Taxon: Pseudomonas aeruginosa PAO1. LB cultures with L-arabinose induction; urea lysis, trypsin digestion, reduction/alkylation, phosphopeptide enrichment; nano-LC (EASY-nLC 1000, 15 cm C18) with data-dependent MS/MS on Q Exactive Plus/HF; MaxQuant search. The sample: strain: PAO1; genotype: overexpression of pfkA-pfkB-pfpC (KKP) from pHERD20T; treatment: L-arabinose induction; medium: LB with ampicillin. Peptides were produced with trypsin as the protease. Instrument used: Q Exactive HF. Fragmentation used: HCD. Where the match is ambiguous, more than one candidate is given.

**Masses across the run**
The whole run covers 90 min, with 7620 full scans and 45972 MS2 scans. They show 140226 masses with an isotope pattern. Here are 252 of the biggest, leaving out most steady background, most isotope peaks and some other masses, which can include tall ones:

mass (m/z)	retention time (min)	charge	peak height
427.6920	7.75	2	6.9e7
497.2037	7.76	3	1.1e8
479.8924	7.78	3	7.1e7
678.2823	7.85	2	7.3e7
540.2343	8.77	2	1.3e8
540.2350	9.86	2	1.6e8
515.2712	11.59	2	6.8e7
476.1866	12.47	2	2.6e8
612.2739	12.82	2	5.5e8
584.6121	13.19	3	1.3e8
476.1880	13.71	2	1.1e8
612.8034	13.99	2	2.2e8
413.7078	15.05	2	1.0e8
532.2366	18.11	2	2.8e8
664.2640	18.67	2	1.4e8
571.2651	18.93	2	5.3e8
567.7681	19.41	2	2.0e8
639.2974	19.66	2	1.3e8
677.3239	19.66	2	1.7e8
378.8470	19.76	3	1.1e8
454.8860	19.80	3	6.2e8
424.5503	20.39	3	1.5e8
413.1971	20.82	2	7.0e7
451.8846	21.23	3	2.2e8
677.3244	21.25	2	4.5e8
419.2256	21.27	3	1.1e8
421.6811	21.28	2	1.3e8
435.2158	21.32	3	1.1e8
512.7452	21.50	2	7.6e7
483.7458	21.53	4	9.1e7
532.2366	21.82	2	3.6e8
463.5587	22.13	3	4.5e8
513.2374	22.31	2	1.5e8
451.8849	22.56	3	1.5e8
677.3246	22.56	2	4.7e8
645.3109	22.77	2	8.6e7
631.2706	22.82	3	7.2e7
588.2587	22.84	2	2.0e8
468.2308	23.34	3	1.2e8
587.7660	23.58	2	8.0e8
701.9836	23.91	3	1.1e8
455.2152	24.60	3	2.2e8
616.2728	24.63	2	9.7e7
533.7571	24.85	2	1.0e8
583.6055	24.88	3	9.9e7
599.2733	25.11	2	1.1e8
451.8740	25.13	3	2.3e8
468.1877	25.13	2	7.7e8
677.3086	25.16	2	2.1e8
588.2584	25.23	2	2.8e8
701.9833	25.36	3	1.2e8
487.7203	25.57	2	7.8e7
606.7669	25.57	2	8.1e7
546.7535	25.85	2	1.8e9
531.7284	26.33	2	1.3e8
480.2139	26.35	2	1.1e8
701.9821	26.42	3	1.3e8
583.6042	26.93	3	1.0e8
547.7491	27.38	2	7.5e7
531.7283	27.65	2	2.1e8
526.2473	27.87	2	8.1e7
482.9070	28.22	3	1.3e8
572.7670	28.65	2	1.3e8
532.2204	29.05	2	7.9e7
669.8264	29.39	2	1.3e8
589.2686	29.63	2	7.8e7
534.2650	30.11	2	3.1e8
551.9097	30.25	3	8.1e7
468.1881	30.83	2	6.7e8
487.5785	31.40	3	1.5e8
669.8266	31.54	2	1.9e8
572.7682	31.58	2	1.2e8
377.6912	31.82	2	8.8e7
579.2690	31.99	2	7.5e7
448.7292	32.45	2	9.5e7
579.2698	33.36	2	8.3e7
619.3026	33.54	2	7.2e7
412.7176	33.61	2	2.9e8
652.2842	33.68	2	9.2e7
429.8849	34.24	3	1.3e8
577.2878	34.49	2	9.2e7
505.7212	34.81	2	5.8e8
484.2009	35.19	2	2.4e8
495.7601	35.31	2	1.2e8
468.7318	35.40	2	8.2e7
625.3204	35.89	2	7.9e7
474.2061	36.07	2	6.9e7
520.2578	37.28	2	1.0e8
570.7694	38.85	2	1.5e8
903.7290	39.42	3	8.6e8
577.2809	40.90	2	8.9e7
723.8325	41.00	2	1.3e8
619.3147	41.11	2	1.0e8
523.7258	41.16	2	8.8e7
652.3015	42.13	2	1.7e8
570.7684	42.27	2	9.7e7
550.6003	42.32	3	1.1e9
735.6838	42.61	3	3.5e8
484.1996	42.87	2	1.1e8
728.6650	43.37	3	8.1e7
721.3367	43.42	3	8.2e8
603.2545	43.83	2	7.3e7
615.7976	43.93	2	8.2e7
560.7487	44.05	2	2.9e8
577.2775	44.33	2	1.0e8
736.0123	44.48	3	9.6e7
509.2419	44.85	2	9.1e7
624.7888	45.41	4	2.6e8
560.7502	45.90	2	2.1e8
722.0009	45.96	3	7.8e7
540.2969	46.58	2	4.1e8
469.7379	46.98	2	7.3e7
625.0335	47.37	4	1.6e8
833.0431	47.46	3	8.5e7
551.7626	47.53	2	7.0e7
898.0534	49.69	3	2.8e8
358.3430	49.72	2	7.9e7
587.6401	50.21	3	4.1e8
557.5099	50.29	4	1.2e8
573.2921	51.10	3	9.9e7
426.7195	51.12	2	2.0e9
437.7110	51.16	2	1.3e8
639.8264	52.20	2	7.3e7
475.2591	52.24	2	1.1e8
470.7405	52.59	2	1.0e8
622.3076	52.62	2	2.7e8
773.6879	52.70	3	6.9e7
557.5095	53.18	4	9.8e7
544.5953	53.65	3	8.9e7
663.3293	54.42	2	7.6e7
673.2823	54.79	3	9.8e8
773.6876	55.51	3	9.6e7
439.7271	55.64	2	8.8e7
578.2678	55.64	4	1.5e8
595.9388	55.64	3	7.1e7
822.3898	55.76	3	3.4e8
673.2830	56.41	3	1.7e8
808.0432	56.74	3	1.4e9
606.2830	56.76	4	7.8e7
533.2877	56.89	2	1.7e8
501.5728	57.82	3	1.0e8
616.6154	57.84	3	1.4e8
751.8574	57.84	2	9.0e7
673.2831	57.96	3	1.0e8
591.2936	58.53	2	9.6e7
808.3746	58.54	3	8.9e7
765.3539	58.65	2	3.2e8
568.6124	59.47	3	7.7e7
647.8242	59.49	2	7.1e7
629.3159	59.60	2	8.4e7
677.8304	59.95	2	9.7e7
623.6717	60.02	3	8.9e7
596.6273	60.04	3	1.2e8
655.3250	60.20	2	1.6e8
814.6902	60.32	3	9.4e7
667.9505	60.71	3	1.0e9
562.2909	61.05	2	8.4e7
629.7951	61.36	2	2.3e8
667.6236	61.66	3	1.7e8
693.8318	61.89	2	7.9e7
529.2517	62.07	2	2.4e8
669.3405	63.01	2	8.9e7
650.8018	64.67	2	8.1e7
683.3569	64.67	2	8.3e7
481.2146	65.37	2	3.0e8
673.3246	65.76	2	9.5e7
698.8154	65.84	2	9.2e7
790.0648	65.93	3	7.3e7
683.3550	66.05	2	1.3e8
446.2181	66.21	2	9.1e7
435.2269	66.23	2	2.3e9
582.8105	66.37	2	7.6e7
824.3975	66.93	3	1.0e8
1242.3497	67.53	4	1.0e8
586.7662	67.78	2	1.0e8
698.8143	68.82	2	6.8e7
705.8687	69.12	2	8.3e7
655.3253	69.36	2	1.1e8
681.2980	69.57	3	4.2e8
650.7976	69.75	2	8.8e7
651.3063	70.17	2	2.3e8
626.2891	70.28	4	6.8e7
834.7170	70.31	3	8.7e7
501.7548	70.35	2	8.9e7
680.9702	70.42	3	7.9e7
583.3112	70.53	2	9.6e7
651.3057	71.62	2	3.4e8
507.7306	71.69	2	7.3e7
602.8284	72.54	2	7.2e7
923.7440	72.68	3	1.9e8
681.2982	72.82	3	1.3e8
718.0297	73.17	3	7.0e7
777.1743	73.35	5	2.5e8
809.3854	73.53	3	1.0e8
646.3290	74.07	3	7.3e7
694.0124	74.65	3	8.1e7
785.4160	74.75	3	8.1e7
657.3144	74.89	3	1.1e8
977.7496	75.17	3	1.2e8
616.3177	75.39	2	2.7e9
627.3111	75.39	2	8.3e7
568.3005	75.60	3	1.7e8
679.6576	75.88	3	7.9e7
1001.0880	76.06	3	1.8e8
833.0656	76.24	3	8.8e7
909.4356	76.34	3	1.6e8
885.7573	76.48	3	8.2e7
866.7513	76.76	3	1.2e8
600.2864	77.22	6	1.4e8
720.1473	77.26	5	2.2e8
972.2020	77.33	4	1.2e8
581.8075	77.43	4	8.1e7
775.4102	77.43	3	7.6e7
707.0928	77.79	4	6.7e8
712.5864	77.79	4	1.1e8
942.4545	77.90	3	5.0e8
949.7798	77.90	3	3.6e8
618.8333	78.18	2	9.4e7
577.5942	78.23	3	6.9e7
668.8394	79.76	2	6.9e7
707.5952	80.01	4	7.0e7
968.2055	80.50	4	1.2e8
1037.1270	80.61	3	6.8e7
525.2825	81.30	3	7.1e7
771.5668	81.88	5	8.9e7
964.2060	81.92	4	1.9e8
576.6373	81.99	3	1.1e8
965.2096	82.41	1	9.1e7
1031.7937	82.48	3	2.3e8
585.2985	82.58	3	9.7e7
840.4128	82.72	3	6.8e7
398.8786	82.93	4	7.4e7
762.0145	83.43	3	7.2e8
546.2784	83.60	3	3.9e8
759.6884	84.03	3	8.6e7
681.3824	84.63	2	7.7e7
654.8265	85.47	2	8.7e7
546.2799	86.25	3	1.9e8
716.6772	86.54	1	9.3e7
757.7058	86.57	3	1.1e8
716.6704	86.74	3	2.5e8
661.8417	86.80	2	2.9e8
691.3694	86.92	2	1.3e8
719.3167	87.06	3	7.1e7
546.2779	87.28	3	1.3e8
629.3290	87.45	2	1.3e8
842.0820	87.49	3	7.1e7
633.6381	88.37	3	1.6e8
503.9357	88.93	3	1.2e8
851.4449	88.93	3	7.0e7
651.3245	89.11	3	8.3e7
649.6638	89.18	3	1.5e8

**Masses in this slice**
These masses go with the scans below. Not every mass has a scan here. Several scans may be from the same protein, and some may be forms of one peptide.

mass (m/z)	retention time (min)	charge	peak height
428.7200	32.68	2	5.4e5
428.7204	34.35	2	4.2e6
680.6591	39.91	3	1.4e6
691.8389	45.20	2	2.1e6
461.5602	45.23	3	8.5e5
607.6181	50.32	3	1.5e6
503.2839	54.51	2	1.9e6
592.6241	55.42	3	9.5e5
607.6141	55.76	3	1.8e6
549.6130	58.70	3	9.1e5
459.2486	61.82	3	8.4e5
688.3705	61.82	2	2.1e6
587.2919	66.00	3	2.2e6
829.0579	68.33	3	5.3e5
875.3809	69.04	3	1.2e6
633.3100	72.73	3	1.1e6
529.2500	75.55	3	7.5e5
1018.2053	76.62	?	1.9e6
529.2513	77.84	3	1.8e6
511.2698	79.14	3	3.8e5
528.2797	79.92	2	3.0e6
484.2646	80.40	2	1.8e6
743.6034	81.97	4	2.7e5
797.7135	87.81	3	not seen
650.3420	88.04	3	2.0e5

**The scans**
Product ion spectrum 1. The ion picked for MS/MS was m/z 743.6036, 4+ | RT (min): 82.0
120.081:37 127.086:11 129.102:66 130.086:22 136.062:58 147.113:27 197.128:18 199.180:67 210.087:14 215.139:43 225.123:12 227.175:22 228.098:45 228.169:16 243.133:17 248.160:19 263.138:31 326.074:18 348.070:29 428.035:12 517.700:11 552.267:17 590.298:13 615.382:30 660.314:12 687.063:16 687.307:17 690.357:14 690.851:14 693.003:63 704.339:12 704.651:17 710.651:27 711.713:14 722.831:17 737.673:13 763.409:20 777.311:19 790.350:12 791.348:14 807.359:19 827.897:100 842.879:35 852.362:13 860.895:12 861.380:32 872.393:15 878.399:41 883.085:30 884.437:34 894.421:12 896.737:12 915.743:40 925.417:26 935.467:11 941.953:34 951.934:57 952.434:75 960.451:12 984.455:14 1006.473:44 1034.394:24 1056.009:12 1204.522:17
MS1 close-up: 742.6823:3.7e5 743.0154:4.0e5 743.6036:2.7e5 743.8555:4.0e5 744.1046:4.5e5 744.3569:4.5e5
Assignment: IIGPQS(ph)GGAVEDLPLHHFESMGEIETK [0.90]
From: Type VI secretion system contractile sheath large subunit (PA1658, Q9I367)
Fragment annotation:
ion	m/z
y1	147.113
y2	248.160
y8	894.421
y12 2+	722.831
y14 2+	827.897
y14 3+	552.267
y15 2+	884.437
y16 2+	941.953
y17 2+	1006.473
y18 2+	1056.009
y18 3+	704.339
y24 3+	896.737
y25 3+	915.743
y25 4+	687.063
b2	227.175
b8	790.350
b9	861.380
b10	960.451
b12	1204.522
y1-H2O	129.102
y1-NH3	130.086
b9-H3PO4	763.409
a2	199.180
F immonium	120.081

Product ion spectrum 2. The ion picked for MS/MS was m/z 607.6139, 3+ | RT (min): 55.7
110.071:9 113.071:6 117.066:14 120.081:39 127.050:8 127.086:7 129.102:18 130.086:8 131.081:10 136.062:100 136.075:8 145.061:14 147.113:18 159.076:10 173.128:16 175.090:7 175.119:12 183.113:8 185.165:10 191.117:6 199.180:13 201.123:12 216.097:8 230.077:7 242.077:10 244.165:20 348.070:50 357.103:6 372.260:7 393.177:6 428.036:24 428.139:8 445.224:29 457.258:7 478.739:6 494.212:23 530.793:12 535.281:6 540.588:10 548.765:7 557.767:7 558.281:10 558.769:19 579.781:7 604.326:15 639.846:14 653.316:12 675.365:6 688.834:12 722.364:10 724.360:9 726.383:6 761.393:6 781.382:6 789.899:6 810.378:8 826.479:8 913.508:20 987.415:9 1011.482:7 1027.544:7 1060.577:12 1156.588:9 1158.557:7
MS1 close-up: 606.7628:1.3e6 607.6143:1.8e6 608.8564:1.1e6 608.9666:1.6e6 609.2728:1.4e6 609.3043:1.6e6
Assignment: GSDNAAFFSASS(ph)VQKPK [0.45] / GSDNAAFFSAS(ph)SVQKPK [0.45] / GSDNAAFFS(ph)ASSVQKPK [0.05]
From: Type VI secretion system contractile sheath large subunit (PA1658, Q9I367)
Fragment annotation (top candidate):
ion	m/z
y1	147.113
y2	244.165
y3	372.260
y9	1011.482
y10	1158.557
y10 2+	579.781
y11 2+	653.316
y12 2+	688.834
b2	145.061
y1-H2O	129.102
y1-NH3	130.086
y8-H3PO4	826.479
y9-H3PO4	913.508
y9-H3PO4 2+	457.258
y10-H3PO4	1060.577
y10-H3PO4 2+	530.793
y11-H3PO4 2+	604.326
y12-H3PO4 2+	639.846
y13-H3PO4 2+	675.365
y15-H3PO4 2+	789.899
b2-H2O	127.050
b3-H2O	242.077
b4-NH3	357.103
b5-NH3	428.139
a2	117.066
int(FSAS)	393.177
F immonium	120.081

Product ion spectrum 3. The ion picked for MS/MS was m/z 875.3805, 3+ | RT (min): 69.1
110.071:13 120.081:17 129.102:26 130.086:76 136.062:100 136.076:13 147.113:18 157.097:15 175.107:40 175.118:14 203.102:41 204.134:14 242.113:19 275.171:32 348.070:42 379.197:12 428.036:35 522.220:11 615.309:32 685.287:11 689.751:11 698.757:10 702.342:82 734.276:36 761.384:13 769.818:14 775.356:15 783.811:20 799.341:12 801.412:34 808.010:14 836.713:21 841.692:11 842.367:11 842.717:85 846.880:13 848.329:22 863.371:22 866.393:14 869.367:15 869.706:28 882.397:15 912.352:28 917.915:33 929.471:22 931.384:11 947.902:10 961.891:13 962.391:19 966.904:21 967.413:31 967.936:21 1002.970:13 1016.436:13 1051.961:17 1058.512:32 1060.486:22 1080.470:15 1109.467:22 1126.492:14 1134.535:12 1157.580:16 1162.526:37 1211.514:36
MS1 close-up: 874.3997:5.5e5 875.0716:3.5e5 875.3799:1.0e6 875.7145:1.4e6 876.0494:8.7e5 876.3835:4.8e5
Assignment: TT(ph)GFDAVAAEGGS(ph)AAVEQVSGPADAGK as its M+1 isotope [0.40] / T(ph)TGFDAVAAEGGS(ph)AAVEQVSGPADAGK as its M+1 isotope [0.35] / T(ph)T(ph)GFDAVAAEGGSAAVEQVSGPADAGK as its M+1 isotope [0.15]
From: Electron transfer flavoprotein subunit alpha (etfA, Q9HZP7)
Fragment annotation (top candidate):
ion	m/z
y1	147.113
y2	204.134
y3	275.171
y7	615.309
y8	702.342
y9	801.412
y10	929.471
y11	1058.512
y12	1157.580
y1-H2O	129.102
y1-NH3	130.086
b3-H3PO4	242.113
p-NH3 3+	869.367
F immonium	120.081
p-NH3 3+ 13C	869.706

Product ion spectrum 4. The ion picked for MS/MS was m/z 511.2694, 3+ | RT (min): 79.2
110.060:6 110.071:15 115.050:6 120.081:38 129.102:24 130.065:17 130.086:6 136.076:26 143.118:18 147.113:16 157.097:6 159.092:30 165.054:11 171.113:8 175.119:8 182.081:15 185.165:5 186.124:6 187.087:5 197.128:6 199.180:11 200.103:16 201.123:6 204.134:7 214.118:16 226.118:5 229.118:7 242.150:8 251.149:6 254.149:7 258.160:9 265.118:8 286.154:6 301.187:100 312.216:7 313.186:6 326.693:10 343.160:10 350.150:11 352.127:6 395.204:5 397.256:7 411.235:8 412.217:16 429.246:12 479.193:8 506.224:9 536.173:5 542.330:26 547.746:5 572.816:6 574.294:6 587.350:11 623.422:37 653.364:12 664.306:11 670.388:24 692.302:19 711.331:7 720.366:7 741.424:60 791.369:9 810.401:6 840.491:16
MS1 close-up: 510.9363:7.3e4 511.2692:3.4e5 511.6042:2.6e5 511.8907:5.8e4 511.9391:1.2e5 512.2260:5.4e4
Assignment: GGVEYWVAQIQPGK [0.99]
From: Large ribosomal subunit protein uL16 (rplP, Q9HWE2)
Fragment annotation:
ion	m/z
y1	147.113
y2	204.134
y3	301.187
y4	429.246
y5	542.330
y6	670.388
y7	741.424
y8	840.491
b2	115.050
b3	214.118
b4	343.160
b5	506.224
b6	692.302
b7	791.369
y1-H2O	129.102
y1-NH3	130.086
y4-H2O	411.235
y4-NH3	412.217
y6-NH3	653.364
a3	186.124
a6	664.306
int(VA-CO)	143.118
int(GV)	157.097
int(VA)	171.113
int(AQ)	200.103
int(VE-CO)	201.123
int(QP)	226.118
int(VE)	229.118
int(QI)	242.150
int(WV-CO)	258.160
int(WV)	286.154
int(AQI)	313.186
int(YW)	350.150
int(EYW)	479.193
Y immonium	136.076
W immonium	159.092

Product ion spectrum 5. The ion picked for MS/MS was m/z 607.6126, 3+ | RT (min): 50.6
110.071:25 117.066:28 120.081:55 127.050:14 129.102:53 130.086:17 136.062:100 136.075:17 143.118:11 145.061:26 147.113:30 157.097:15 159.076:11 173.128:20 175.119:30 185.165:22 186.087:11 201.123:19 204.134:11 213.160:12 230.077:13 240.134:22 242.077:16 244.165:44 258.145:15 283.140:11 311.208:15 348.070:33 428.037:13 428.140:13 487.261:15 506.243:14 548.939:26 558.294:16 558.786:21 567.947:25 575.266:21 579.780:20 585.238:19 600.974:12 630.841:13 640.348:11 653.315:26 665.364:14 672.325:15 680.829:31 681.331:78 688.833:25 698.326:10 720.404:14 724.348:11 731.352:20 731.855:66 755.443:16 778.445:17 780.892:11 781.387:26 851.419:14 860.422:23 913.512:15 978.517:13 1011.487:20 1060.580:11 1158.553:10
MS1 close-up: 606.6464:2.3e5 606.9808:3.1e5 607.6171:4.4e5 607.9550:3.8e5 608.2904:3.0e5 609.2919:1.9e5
Assignment: GSDNAAFFSASS(ph)VQKPK [0.55] / GSDNAAFFSAS(ph)SVQKPK [0.40]
From: Type VI secretion system contractile sheath large subunit (PA1658, Q9I367)
Fragment annotation (top candidate):
ion	m/z
y1	147.113
y2	244.165
y9	1011.487
y9 2+	506.243
y10	1158.553
y10 2+	579.780
y11 2+	653.315
y12 2+	688.833
y13 2+	724.348
b2	145.061
y1-H2O	129.102
y1-NH3	130.086
y7-H3PO4	755.443
y9-H3PO4	913.512
y10-H3PO4	1060.580
b2-H2O	127.050
b3-H2O	242.077
b5-NH3	428.140
a2	117.066
F immonium	120.081

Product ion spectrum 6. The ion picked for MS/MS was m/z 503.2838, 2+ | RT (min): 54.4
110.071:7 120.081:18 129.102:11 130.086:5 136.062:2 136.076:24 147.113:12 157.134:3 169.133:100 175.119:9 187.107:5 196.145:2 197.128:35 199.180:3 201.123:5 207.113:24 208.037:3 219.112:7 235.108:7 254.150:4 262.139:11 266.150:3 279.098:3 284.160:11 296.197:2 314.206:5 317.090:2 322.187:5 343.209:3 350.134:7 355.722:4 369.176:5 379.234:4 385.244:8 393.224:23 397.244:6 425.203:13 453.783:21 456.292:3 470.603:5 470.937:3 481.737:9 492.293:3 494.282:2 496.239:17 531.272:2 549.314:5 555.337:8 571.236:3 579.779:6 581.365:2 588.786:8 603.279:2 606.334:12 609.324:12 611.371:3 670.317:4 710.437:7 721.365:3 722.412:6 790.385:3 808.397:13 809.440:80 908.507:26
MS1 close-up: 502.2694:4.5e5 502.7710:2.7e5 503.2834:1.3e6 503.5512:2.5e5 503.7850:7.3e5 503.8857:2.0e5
Assignment: PVSLIAYDK [0.99]
From: Large ribosomal subunit protein uL4 (rplD, Q9HWD6)
Fragment annotation:
ion	m/z
y1	147.113
y2	262.139
y3	425.203
y4	496.239
y5	609.324
y6	722.412
y7	809.440
y8	908.507
b2	197.128
b3	284.160
b4	397.244
b6	581.365
y1-H2O	129.102
y1-NH3	130.086
b3-H2O	266.150
b4-H2O	379.234
a2	169.133
p-H2O 2+	494.282
int(VS)	187.107
int(SL)	201.123
int(AY-CO)	207.113
int(AY)	235.108
int(YD)	279.098
int(SLI-H2O)	296.197
int(SLI)	314.206
int(AYD)	350.134
int(SLIA)	385.244
Y immonium	136.076

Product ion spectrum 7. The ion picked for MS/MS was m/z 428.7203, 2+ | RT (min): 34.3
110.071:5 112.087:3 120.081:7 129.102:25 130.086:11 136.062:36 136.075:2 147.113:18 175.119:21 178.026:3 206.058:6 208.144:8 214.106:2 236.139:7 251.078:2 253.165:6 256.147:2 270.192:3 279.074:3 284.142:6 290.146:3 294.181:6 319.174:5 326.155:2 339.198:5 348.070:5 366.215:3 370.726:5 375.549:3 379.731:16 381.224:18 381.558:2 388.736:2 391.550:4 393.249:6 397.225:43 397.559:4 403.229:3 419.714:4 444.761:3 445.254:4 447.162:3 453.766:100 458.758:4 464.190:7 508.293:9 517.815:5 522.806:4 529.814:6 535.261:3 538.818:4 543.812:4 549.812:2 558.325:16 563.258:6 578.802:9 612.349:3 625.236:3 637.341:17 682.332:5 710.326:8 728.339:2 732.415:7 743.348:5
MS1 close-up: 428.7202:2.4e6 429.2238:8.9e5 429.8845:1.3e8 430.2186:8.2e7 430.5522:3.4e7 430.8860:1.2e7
Assignment: KPGT(ph)VFK [0.30]
From: PvdO (pvdO, Q9I185), if the peptide is right
Fragment annotation:
ion	m/z
y1	147.113
y2	294.181
y3	393.249
y6	728.339
b4	464.190
b5	563.258
b6	710.326
y1-H2O	129.102
y1-NH3	130.086
b2-H2O	208.144
b4-H3PO4	366.215
b4-NH3	447.162
b6-H3PO4	612.349
a5	535.261
a6	682.332
p-H3PO4 2+	379.731
p-H2O 2+	419.714
F immonium	120.081

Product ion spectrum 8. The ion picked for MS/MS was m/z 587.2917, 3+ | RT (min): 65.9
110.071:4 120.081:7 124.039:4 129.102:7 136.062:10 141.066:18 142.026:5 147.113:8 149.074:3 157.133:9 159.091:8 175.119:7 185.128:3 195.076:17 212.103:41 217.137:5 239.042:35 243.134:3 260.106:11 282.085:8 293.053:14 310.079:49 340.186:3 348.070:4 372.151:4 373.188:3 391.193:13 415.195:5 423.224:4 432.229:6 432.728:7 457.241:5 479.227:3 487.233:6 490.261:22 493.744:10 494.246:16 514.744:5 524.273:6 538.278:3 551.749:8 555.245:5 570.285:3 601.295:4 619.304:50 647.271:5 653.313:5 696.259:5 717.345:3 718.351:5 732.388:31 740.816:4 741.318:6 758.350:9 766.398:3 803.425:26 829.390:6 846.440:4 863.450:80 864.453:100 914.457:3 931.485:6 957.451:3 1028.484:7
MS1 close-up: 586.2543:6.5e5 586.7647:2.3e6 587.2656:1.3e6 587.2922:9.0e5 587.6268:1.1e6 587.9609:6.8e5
Assignment: MQLNVN(deam)GAQAIEVSER [0.90]
From: Large ribosomal subunit protein uL4 (rplD, Q9HWD6)
Fragment annotation:
ion	m/z
y1	175.119
y3	391.193
y4	490.261
y5	619.304
y6	732.388
y7	803.425
y8	931.485
b2	260.106
b3	373.188
b4	487.233
b7	758.350
b8	829.390
b9	957.451
b10	1028.484
y5-H2O	601.295
y8-NH3	914.457
y8-H2O 2+	457.241
b7-NH3	741.318
int(N(deam)GAQ)	372.151

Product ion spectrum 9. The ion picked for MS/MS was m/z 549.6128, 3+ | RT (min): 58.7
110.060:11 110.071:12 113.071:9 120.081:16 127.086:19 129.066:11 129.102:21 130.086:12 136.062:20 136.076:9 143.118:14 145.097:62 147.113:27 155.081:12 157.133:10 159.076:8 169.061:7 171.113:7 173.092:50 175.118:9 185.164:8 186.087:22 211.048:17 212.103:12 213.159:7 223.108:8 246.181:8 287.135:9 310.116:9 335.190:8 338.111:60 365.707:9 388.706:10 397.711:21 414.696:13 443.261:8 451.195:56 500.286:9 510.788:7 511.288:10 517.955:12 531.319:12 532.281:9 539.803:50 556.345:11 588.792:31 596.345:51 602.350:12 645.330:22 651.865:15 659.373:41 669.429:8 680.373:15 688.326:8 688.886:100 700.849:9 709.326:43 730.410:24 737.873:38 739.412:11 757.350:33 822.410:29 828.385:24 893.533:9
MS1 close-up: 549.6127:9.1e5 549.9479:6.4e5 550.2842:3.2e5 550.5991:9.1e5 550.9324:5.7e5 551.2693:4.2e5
Assignment: ATGQLGQSHLLS(ph)QVK [0.98]
From: Large ribosomal subunit protein uL29 (rpmC, Q9HWE3)
Fragment annotation:
ion	m/z
y1	147.113
y2	246.181
y10 2+	588.792
y11 2+	645.330
y13 2+	737.873
b2	173.092
y1-H2O	129.102
y1-NH3	130.086
y4-H3PO4	443.261
y5-H3PO4	556.345
y6-H3PO4	669.429
y9-H3PO4 2+	511.288
y10-H3PO4 2+	539.803
y11-H3PO4 2+	596.345
y12-NH3 2+	700.849
y13-H3PO4 2+	688.886
y14-H3PO4 2+	739.412
b2-H2O	155.081
b3-H2O	212.103
a2	145.097
int(LG-CO)	143.118
int(TG)	159.076
int(LG)	171.113
int(GQ)	186.087
int(TGQ)	287.135
H immonium	110.071

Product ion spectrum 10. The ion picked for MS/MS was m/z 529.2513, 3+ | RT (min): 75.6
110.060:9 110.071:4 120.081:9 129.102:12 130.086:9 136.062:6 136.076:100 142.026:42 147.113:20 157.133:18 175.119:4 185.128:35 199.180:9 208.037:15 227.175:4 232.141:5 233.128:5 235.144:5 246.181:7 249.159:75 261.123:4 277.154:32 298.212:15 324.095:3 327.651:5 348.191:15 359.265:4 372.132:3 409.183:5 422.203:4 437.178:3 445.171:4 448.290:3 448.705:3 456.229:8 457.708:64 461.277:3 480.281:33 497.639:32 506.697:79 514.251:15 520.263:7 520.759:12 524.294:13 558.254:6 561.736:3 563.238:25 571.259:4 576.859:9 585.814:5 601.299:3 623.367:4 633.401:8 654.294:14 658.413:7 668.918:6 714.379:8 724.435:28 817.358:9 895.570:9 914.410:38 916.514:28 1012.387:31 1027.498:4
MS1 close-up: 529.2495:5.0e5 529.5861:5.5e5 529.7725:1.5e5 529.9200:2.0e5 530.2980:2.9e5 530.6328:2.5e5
Assignment: YLALLPYT(ph)DSHGR [0.99]
From: Small ribosomal subunit protein bS18 (rpsR, Q9HUN0)
Fragment annotation:
ion	m/z
y1	175.119
y2	232.141
y4	456.229
y5	571.259
y8	1012.387
y8 2+	506.697
y9 2+	563.238
b2	277.154
b3	348.191
b4	461.277
y6-H3PO4	654.294
y6-H3PO4 2+	327.651
y7-H3PO4	817.358
y7-H3PO4 2+	409.183
y8-H3PO4	914.410
y8-H3PO4 2+	457.708
y9-H3PO4	1027.498
y9-H3PO4 2+	514.251
a2	249.159
int(LA-CO)	157.133
int(LA)	185.128
int(LL-CO)	199.180
int(LL)	227.175
int(PY-CO)	233.128
int(PY)	261.123
int(LAL)	298.212
H immonium	110.071
Y immonium	136.076

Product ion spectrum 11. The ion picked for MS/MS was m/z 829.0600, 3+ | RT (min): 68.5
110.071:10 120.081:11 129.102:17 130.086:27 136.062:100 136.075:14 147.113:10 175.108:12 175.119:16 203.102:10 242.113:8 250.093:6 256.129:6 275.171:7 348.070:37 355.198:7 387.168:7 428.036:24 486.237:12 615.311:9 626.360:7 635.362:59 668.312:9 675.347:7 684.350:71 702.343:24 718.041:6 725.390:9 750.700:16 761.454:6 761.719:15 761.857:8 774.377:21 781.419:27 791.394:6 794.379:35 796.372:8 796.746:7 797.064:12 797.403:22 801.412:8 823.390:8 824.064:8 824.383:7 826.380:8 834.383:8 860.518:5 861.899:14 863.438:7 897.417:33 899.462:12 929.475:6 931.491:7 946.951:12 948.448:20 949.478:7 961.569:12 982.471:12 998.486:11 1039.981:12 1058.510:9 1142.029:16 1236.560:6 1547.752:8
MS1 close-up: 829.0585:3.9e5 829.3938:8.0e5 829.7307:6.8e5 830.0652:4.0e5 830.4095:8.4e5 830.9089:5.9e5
Assignment: TTGFDAVAAEGGSAAVEQVSGPADAGK + a sodium ion in place of a proton (+21.982 Da) (site open) [0.90]
From: Electron transfer flavoprotein subunit alpha (etfA, Q9HZP7)
Fragment annotation:
ion	m/z
y1	147.113
y3	275.171
y7	615.311
y8	702.343
y9	801.412
y10	929.475
y11	1058.510
y18 2+	826.380
y19 2+	861.899
y20 2+	897.417
y21 2+	946.951
y22 2+	982.471
y23 2+	1039.981
y25 2+	1142.029
b2	203.102
y1-H2O	129.102
y1-NH3	130.086
b3-H2O	242.113
a2	175.108
F immonium	120.081

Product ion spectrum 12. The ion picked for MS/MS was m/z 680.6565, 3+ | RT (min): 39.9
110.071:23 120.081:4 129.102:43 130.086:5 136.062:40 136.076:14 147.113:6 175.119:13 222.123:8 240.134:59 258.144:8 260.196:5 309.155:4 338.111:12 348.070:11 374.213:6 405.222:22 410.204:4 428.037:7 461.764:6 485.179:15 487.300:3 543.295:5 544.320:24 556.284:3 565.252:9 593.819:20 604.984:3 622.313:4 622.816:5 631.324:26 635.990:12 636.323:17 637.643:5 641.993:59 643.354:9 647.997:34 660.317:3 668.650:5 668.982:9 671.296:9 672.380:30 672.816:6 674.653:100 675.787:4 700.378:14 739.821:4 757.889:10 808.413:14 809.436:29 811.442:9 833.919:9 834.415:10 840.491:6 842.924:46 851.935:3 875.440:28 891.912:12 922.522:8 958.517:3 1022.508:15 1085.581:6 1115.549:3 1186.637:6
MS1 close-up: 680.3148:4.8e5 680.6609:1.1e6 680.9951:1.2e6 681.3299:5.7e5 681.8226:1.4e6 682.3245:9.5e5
Assignment: EKS(ph)TDNVTYLHQGIAQR [0.95]
From: Heat-shock protein IbpA (ibpA, Q9HZ98)
Fragment annotation:
ion	m/z
y1	175.119
y3	374.213
y4	487.300
y5	544.320
y6	672.380
y7	809.436
y7 2+	405.222
y8	922.522
y8 2+	461.764
y9	1085.581
y9 2+	543.295
y10	1186.637
y10 2+	593.819
y11 2+	643.354
y12 2+	700.378
y13 2+	757.889
y14 2+	808.413
y15 2+	891.912
y16 3+	637.643
b2	258.144
y15-H3PO4 2+	842.924
b2-H2O	240.134
b11-H2O 2+	675.787
b12-H2O 2+	739.821
p-H3PO4 3+	647.997
p-H2O 3+	674.653
H immonium	110.071
Y immonium	136.076

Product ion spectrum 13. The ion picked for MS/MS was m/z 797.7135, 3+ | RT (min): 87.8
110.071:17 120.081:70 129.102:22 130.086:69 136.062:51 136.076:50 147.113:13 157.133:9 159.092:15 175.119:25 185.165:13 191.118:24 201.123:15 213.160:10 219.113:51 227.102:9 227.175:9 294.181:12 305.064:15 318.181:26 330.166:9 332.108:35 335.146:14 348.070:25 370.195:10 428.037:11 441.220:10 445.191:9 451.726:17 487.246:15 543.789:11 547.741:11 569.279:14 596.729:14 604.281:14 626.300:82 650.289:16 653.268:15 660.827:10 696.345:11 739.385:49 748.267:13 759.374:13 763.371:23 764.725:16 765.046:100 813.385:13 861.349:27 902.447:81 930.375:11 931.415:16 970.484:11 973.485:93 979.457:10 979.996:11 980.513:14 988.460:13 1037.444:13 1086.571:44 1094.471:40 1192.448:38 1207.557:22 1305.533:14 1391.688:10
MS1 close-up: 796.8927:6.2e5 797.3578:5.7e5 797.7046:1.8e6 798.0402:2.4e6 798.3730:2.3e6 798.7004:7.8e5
Assignment: S(ph)HQSDLISEDILAYLGQHER [0.90]
From: Bifunctional enzyme CysN/CysC (cysNC, O50274)
Fragment annotation:
ion	m/z
y1	175.119
y3	441.220
y4	569.279
y5	626.300
y6	739.385
y6 2+	370.195
y7	902.447
y7 2+	451.726
y8	973.485
y8 2+	487.246
y9	1086.571
y9 2+	543.789
y17 2+	979.996
b2	305.064
b6	748.267
b7	861.349
b10	1192.448
b10 2+	596.729
b11	1305.533
b11 2+	653.268
b3-H3PO4	335.146
b6-H3PO4	650.289
b7-H3PO4	763.371
b8-H2O	930.375
b10-H3PO4	1094.471
b10-H3PO4 2+	547.741
b11-H3PO4	1207.557
b11-H3PO4 2+	604.281
b12-H3PO4 2+	660.827
b13-H3PO4	1391.688
b13-H3PO4 2+	696.345
p-H3PO4 3+	765.046
int(IS)	201.123
int(LI)	227.175
int(ISE)	330.166
int(SED)	332.108
int(ISED)	445.191
H immonium	110.071
Y immonium	136.076

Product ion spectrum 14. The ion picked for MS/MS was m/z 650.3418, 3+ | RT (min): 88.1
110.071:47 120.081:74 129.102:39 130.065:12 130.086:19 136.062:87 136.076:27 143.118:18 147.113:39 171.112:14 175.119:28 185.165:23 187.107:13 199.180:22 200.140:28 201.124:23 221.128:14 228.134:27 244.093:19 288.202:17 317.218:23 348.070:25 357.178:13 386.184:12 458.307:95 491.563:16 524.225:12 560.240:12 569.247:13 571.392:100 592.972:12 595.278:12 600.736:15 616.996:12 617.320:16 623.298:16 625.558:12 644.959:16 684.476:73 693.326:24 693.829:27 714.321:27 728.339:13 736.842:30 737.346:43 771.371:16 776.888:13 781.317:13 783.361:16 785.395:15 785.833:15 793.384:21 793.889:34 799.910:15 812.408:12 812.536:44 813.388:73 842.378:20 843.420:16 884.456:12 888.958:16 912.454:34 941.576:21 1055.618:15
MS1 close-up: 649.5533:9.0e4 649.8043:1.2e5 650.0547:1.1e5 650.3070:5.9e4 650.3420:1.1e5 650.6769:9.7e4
Assignment: EKS(ph)VEQLNEQLLGLLR [0.99]
From: Large ribosomal subunit protein uL29 (rpmC, Q9HWE3)
Fragment annotation:
ion	m/z
y1	175.119
y2	288.202
y4	458.307
y5	571.392
y6	684.476
y7	812.536
y8	941.576
y9	1055.618
b6	781.317
b9 2+	569.247
b9-H2O 2+	560.240
b12-H2O 2+	737.346
int(VEQ)	357.178

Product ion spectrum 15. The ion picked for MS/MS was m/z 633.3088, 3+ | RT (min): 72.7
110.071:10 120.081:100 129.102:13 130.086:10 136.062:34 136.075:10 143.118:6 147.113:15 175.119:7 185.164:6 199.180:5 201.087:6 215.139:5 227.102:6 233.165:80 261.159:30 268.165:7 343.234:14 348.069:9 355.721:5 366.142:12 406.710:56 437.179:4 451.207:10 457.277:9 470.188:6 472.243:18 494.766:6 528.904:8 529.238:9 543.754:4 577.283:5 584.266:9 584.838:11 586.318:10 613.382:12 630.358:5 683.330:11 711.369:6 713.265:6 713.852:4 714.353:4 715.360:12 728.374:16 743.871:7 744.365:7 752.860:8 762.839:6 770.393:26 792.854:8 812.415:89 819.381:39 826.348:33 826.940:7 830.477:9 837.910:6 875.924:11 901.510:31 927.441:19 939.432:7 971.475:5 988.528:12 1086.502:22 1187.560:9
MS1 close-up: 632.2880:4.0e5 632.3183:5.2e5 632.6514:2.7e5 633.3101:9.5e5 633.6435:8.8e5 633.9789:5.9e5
Assignment: FLLRT(ph)PYDPEENPVK [0.99]
From: Type VI secretion system contractile sheath large subunit (PA1658, Q9I367)
Fragment annotation:
ion	m/z
y1	147.113
y3	343.234
y4	457.277
y5	586.318
y6	715.360
y7	812.415
y7 2+	406.710
y8	927.441
y10	1187.560
y12 2+	762.839
y13 2+	819.381
y14 2+	875.924
b2	261.159
b7	971.475
b8	1086.502
b8 2+	543.754
y1-H2O	129.102
y1-NH3	130.086
y12-H3PO4 2+	713.852
y13-H3PO4 2+	770.393
y14-H3PO4 2+	826.940
b5-H3PO4	613.382
b6-H3PO4 2+	355.721
b8-H3PO4	988.528
b8-H3PO4 2+	494.766
a2	233.165
int(PE)	227.102
int(LRT(ph))	451.207
int(PEEN)	470.188
F immonium	120.081
Y immonium	136.075
y12-H3PO4 2+ 13C	714.353

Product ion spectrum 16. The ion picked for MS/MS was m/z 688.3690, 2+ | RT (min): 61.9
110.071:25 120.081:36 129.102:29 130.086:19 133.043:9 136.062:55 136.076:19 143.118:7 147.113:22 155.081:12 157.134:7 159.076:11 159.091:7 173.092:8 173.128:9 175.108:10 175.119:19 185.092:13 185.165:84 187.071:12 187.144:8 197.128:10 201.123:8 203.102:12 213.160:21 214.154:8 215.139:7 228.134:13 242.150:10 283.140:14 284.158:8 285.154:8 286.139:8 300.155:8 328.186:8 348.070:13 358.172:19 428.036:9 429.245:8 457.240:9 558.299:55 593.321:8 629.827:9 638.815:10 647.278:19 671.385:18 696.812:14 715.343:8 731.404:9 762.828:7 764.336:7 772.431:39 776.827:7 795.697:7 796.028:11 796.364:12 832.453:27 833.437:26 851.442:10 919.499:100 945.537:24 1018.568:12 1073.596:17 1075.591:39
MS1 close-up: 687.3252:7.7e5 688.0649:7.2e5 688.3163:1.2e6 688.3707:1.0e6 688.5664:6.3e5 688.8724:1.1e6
Assignment: ATQGVFTLPANTR [0.99]
From: Fucose-binding lectin PA-IIL (lecB, Q9HYN5)
Fragment annotation:
ion	m/z
y1	175.119
y5	558.299
y6	671.385
y7	772.431
y8	919.499
y9	1018.568
y10	1075.591
b2	173.092
b4	358.172
b5	457.240
y11-H2O 2+	593.321
b2-H2O	155.081
b3-H2O	283.140
a5	429.245
int(QGV)	285.154
F immonium	120.081

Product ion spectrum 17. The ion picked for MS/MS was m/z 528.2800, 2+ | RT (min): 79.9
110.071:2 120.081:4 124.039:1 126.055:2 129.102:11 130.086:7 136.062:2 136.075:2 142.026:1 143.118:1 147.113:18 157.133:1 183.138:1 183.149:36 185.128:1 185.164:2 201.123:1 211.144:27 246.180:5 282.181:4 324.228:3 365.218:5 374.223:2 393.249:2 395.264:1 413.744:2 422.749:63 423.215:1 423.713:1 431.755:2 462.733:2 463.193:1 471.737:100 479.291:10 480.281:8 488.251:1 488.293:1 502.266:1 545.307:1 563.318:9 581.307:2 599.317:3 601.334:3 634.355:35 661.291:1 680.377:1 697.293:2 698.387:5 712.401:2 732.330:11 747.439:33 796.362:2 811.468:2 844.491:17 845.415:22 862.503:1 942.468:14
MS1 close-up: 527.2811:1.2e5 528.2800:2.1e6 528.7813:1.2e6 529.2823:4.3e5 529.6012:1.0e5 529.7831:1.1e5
Assignment: LPLAT(ph)SFVK [0.98]
From: Large ribosomal subunit protein uL16 (rplP, Q9HWE2)
Fragment annotation:
ion	m/z
y1	147.113
y2	246.180
y3	393.249
y4	480.281
y5	661.291
y6	732.330
y7	845.415
y7 2+	423.215
y8	942.468
y8 2+	471.737
b2	211.144
b3	324.228
b4	395.264
y1-H2O	129.102
y1-NH3	130.086
y5-H3PO4	563.318
y6-H3PO4	634.355
y7-H3PO4	747.439
y7-H3PO4 2+	374.223
y8-H3PO4	844.491
y8-H3PO4 2+	422.749
y8-H2O 2+	462.733
b7-H3PO4	712.401
b8-H3PO4	811.468
a2	183.149
p-H3PO4 2+	479.291
int(LA-CO)	157.133
int(LA)	185.128
int(PLA)	282.181
int(PLAT(ph))	463.193
int(PLAT(ph)SF)	697.293
F immonium	120.081

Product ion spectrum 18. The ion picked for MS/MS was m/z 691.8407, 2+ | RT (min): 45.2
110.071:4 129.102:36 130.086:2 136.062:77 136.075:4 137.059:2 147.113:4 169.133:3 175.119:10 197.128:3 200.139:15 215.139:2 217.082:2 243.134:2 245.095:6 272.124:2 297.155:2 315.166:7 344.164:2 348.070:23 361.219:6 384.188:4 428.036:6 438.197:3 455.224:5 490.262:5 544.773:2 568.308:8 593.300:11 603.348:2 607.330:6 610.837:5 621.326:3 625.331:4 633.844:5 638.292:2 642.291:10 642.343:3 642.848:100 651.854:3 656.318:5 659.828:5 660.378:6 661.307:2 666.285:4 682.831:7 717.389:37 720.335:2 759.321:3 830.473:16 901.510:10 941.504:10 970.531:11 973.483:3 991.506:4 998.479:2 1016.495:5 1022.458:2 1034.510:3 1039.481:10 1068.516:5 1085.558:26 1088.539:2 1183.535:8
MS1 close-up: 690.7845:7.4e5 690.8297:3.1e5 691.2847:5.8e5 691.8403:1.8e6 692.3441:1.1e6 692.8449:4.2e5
Assignment: AKDS(ph)ALGGIESVR [0.99]
From: UPF0339 protein PA0329 (PA0329, Q9I6G2)
Fragment annotation:
ion	m/z
y1	175.119
y3	361.219
y4	490.262
y5	603.348
y7	717.389
y8	830.473
y9	901.510
y10	1068.516
y11	1183.535
y12 2+	656.318
b2	200.139
b3	315.166
b6	666.285
b10	1022.458
y10-H3PO4	970.531
y11-H3PO4	1085.558
y12-H3PO4 2+	607.330
b3-H2O	297.155
b4-H3PO4	384.188
b5-H3PO4	455.224
b6-H3PO4	568.308
b7-H3PO4	625.331
a6	638.292
p-H3PO4 2+	642.848
p-H2O 2+	682.831
int(IE-CO)	215.139
int(ES)	217.082
int(IE)	243.134

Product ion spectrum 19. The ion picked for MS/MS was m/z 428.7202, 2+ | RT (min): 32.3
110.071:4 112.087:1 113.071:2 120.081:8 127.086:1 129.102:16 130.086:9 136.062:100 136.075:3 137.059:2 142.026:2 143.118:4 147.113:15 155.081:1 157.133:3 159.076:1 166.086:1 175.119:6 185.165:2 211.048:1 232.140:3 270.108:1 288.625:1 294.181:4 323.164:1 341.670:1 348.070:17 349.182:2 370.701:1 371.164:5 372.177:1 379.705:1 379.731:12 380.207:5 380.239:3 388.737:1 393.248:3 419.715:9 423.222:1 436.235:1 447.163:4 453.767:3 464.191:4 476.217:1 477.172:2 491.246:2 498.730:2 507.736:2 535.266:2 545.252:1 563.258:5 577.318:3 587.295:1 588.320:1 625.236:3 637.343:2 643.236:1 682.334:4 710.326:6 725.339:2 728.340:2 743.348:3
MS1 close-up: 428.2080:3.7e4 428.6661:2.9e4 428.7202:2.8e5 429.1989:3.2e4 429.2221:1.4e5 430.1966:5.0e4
Assignment: KPGT(ph)VFK [0.25]
From: PvdO (pvdO, Q9I185), if the peptide is right
Fragment annotation:
ion	m/z
y1	147.113
y2	294.181
y3	393.248
y6	728.340
b4	464.191
b5	563.258
b6	710.326
y1-H2O	129.102
y1-NH3	130.086
b4-NH3	447.163
b5-H2O	545.252
a5	535.266
a6	682.334
p-H3PO4 2+	379.731
p-H2O 2+	419.715
F immonium	120.081

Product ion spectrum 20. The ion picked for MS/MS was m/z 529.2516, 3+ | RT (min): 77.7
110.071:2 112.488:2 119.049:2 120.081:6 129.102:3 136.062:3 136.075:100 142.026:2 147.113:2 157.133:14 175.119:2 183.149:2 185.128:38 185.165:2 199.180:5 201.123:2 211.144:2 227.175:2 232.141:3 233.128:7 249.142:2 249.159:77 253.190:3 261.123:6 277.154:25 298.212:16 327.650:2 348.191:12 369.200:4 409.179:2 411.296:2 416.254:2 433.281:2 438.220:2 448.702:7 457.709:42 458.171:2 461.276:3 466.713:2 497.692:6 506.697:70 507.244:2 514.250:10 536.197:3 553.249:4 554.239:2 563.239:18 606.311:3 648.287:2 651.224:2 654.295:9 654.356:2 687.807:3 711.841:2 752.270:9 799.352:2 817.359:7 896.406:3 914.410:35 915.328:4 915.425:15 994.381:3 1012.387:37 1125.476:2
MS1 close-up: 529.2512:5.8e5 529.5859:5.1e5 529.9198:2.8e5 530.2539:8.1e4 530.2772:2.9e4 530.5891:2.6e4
The same precursor as scan 10, but 2 min later. A modification may sit on another residue here, which would move the fragments between the two sites. The peaks in common include scan 10's b2, b3, b4, y1, y2, y8, y8 2+ and y9 2+.
Assignment: YLALLPYTDS(ph)HGR [0.99]
From: Small ribosomal subunit protein bS18 (rpsR, Q9HUN0)
Fragment annotation:
ion	m/z
y1	175.119
y2	232.141
y3	369.200
y4	536.197
y5	651.224
y6	752.270
y7	915.328
y7 2+	458.171
y8	1012.387
y8 2+	506.697
y9	1125.476
y9 2+	563.239
y12 2+	711.841
b2	277.154
b3	348.191
b4	461.276
y4-H3PO4	438.220
y5-H3PO4	553.249
y6-H3PO4	654.295
y6-H3PO4 2+	327.650
y7-H3PO4	817.359
y7-H3PO4 2+	409.179
y8-H3PO4	914.410
y8-H2O	994.381
y8-H3PO4 2+	457.709
y8-H2O 2+	497.692
y9-H3PO4 2+	514.250
y9-H2O 2+	554.239
y11-H3PO4 2+	606.311
a2	249.159
a4	433.281
int(LA-CO)	157.133
int(LP-CO)	183.149
int(LA)	185.128
int(LL-CO)	199.180
int(LP)	211.144
int(LL)	227.175
int(PY-CO)	233.128
int(PY)	261.123
int(LAL)	298.212
int(LALL)	411.296
H immonium	110.071
Y immonium	136.075

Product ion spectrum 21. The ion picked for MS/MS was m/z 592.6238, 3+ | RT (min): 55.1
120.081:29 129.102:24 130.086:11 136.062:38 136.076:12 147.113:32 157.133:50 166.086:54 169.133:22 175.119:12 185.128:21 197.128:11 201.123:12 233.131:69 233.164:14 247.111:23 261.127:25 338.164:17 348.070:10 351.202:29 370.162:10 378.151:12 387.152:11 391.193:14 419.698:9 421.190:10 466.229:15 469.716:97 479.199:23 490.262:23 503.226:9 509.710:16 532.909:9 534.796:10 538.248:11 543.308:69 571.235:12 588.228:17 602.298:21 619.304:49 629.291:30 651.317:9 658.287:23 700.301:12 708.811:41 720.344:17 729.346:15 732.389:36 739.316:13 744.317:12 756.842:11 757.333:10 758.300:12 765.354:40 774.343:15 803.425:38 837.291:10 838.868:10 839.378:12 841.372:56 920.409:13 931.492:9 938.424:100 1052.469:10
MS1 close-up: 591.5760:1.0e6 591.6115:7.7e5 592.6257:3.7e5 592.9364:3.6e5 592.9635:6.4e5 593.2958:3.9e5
Against scan 8, the neutral mass is about 16.00 Da heavier. Shared peaks include that scan's y1, y3, y4, y5, y6, y7 and y8. Moved by the same mass: that scan's b4 to 503.226, b7 to 774.343.
Assignment: M(ox)QLNVN(deam)GAQAIEVSER [0.95]
From: Large ribosomal subunit protein uL4 (rplD, Q9HWD6)
Fragment annotation:
ion	m/z
y1	175.119
y3	391.193
y4	490.262
y5	619.304
y6	732.389
y7	803.425
y8	931.492
b4	503.226
b5	602.298
b7	774.343
b6-NH3	700.301

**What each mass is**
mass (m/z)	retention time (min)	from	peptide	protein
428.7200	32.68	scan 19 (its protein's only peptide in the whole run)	KPGT(ph)VFK (only a guess)	pvdO, if the peptide is right (rests on one peptide)
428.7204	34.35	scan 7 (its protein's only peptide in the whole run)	KPGT(ph)VFK (only a guess)	pvdO, if the peptide is right (rests on one peptide)
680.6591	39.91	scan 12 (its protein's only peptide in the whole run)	EKS(ph)TDNVTYLHQGIAQR	ibpA (rests on one peptide)
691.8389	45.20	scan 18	AKDS(ph)ALGGIESVR	PA0329
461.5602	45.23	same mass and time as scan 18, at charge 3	AKDS(ph)ALGGIESVR	PA0329
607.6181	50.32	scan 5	GSDNAAFFSASS(ph)VQKPK (site uncertain)	Type VI secretion system contractile sheath large subunit (Q9I367)
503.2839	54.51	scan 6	PVSLIAYDK	rplD
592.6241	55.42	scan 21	M(ox)QLNVN(deam)GAQAIEVSER	rplD
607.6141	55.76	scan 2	GSDNAAFFSASS(ph)VQKPK (site uncertain)	Type VI secretion system contractile sheath large subunit (Q9I367)
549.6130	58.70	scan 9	ATGQLGQSHLLS(ph)QVK	rpmC
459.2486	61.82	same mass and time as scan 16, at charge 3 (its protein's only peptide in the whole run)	ATQGVFTLPANTR	lecB (rests on one peptide)
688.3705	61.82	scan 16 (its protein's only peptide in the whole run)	ATQGVFTLPANTR	lecB (rests on one peptide)
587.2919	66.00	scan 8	MQLNVN(deam)GAQAIEVSER	rplD
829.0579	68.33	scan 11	TTGFDAVAAEGGSAAVEQVSGPADAGK with a sodium ion in place of a proton (+21.982 Da); the site is not settled	etfA
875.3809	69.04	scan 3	TT(ph)GFDAVAAEGGS(ph)AAVEQVSGPADAGK as its M+1 isotope (site uncertain)	etfA
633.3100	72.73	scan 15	FLLRT(ph)PYDPEENPVK	Type VI secretion system contractile sheath large subunit (Q9I367)
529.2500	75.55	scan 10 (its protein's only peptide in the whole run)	YLALLPYT(ph)DSHGR	rpsR (rests on one peptide)
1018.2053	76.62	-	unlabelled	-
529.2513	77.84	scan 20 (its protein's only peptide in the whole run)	YLALLPYTDS(ph)HGR	rpsR (rests on one peptide)
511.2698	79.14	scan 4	GGVEYWVAQIQPGK	rplP
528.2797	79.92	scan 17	LPLAT(ph)SFVK	rplP
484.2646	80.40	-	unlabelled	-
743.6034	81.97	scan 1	IIGPQS(ph)GGAVEDLPLHHFESMGEIETK	Type VI secretion system contractile sheath large subunit (Q9I367)
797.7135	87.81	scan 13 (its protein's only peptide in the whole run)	S(ph)HQSDLISEDILAYLGQHER	cysNC (rests on one peptide)
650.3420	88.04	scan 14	EKS(ph)VEQLNEQLLGLLR	rpmC

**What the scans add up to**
- Scans 1, 2, 5 and 15: 3 peptides of Type VI secretion system contractile sheath large subunit (PA1658, Q9I367). These scans cover residues 242-256, 297-323 and 351-367 of its 491 residues.
- Scans 4 and 17: 2 peptides of Large ribosomal subunit protein uL16 (rplP, Q9HWE2). These scans cover residues 88-101 and 125-133 of its 137 residues.
- Scans 6, 8 and 21: 2 peptides of Large ribosomal subunit protein uL4 (rplD, Q9HWD6). These scans cover residues 1-16 and 176-184 of its 200 residues.
- Scans 9 and 14: 2 peptides of Large ribosomal subunit protein uL29 (rpmC, Q9HWE3). These scans cover residues 8-23 and 33-47 of its 63 residues.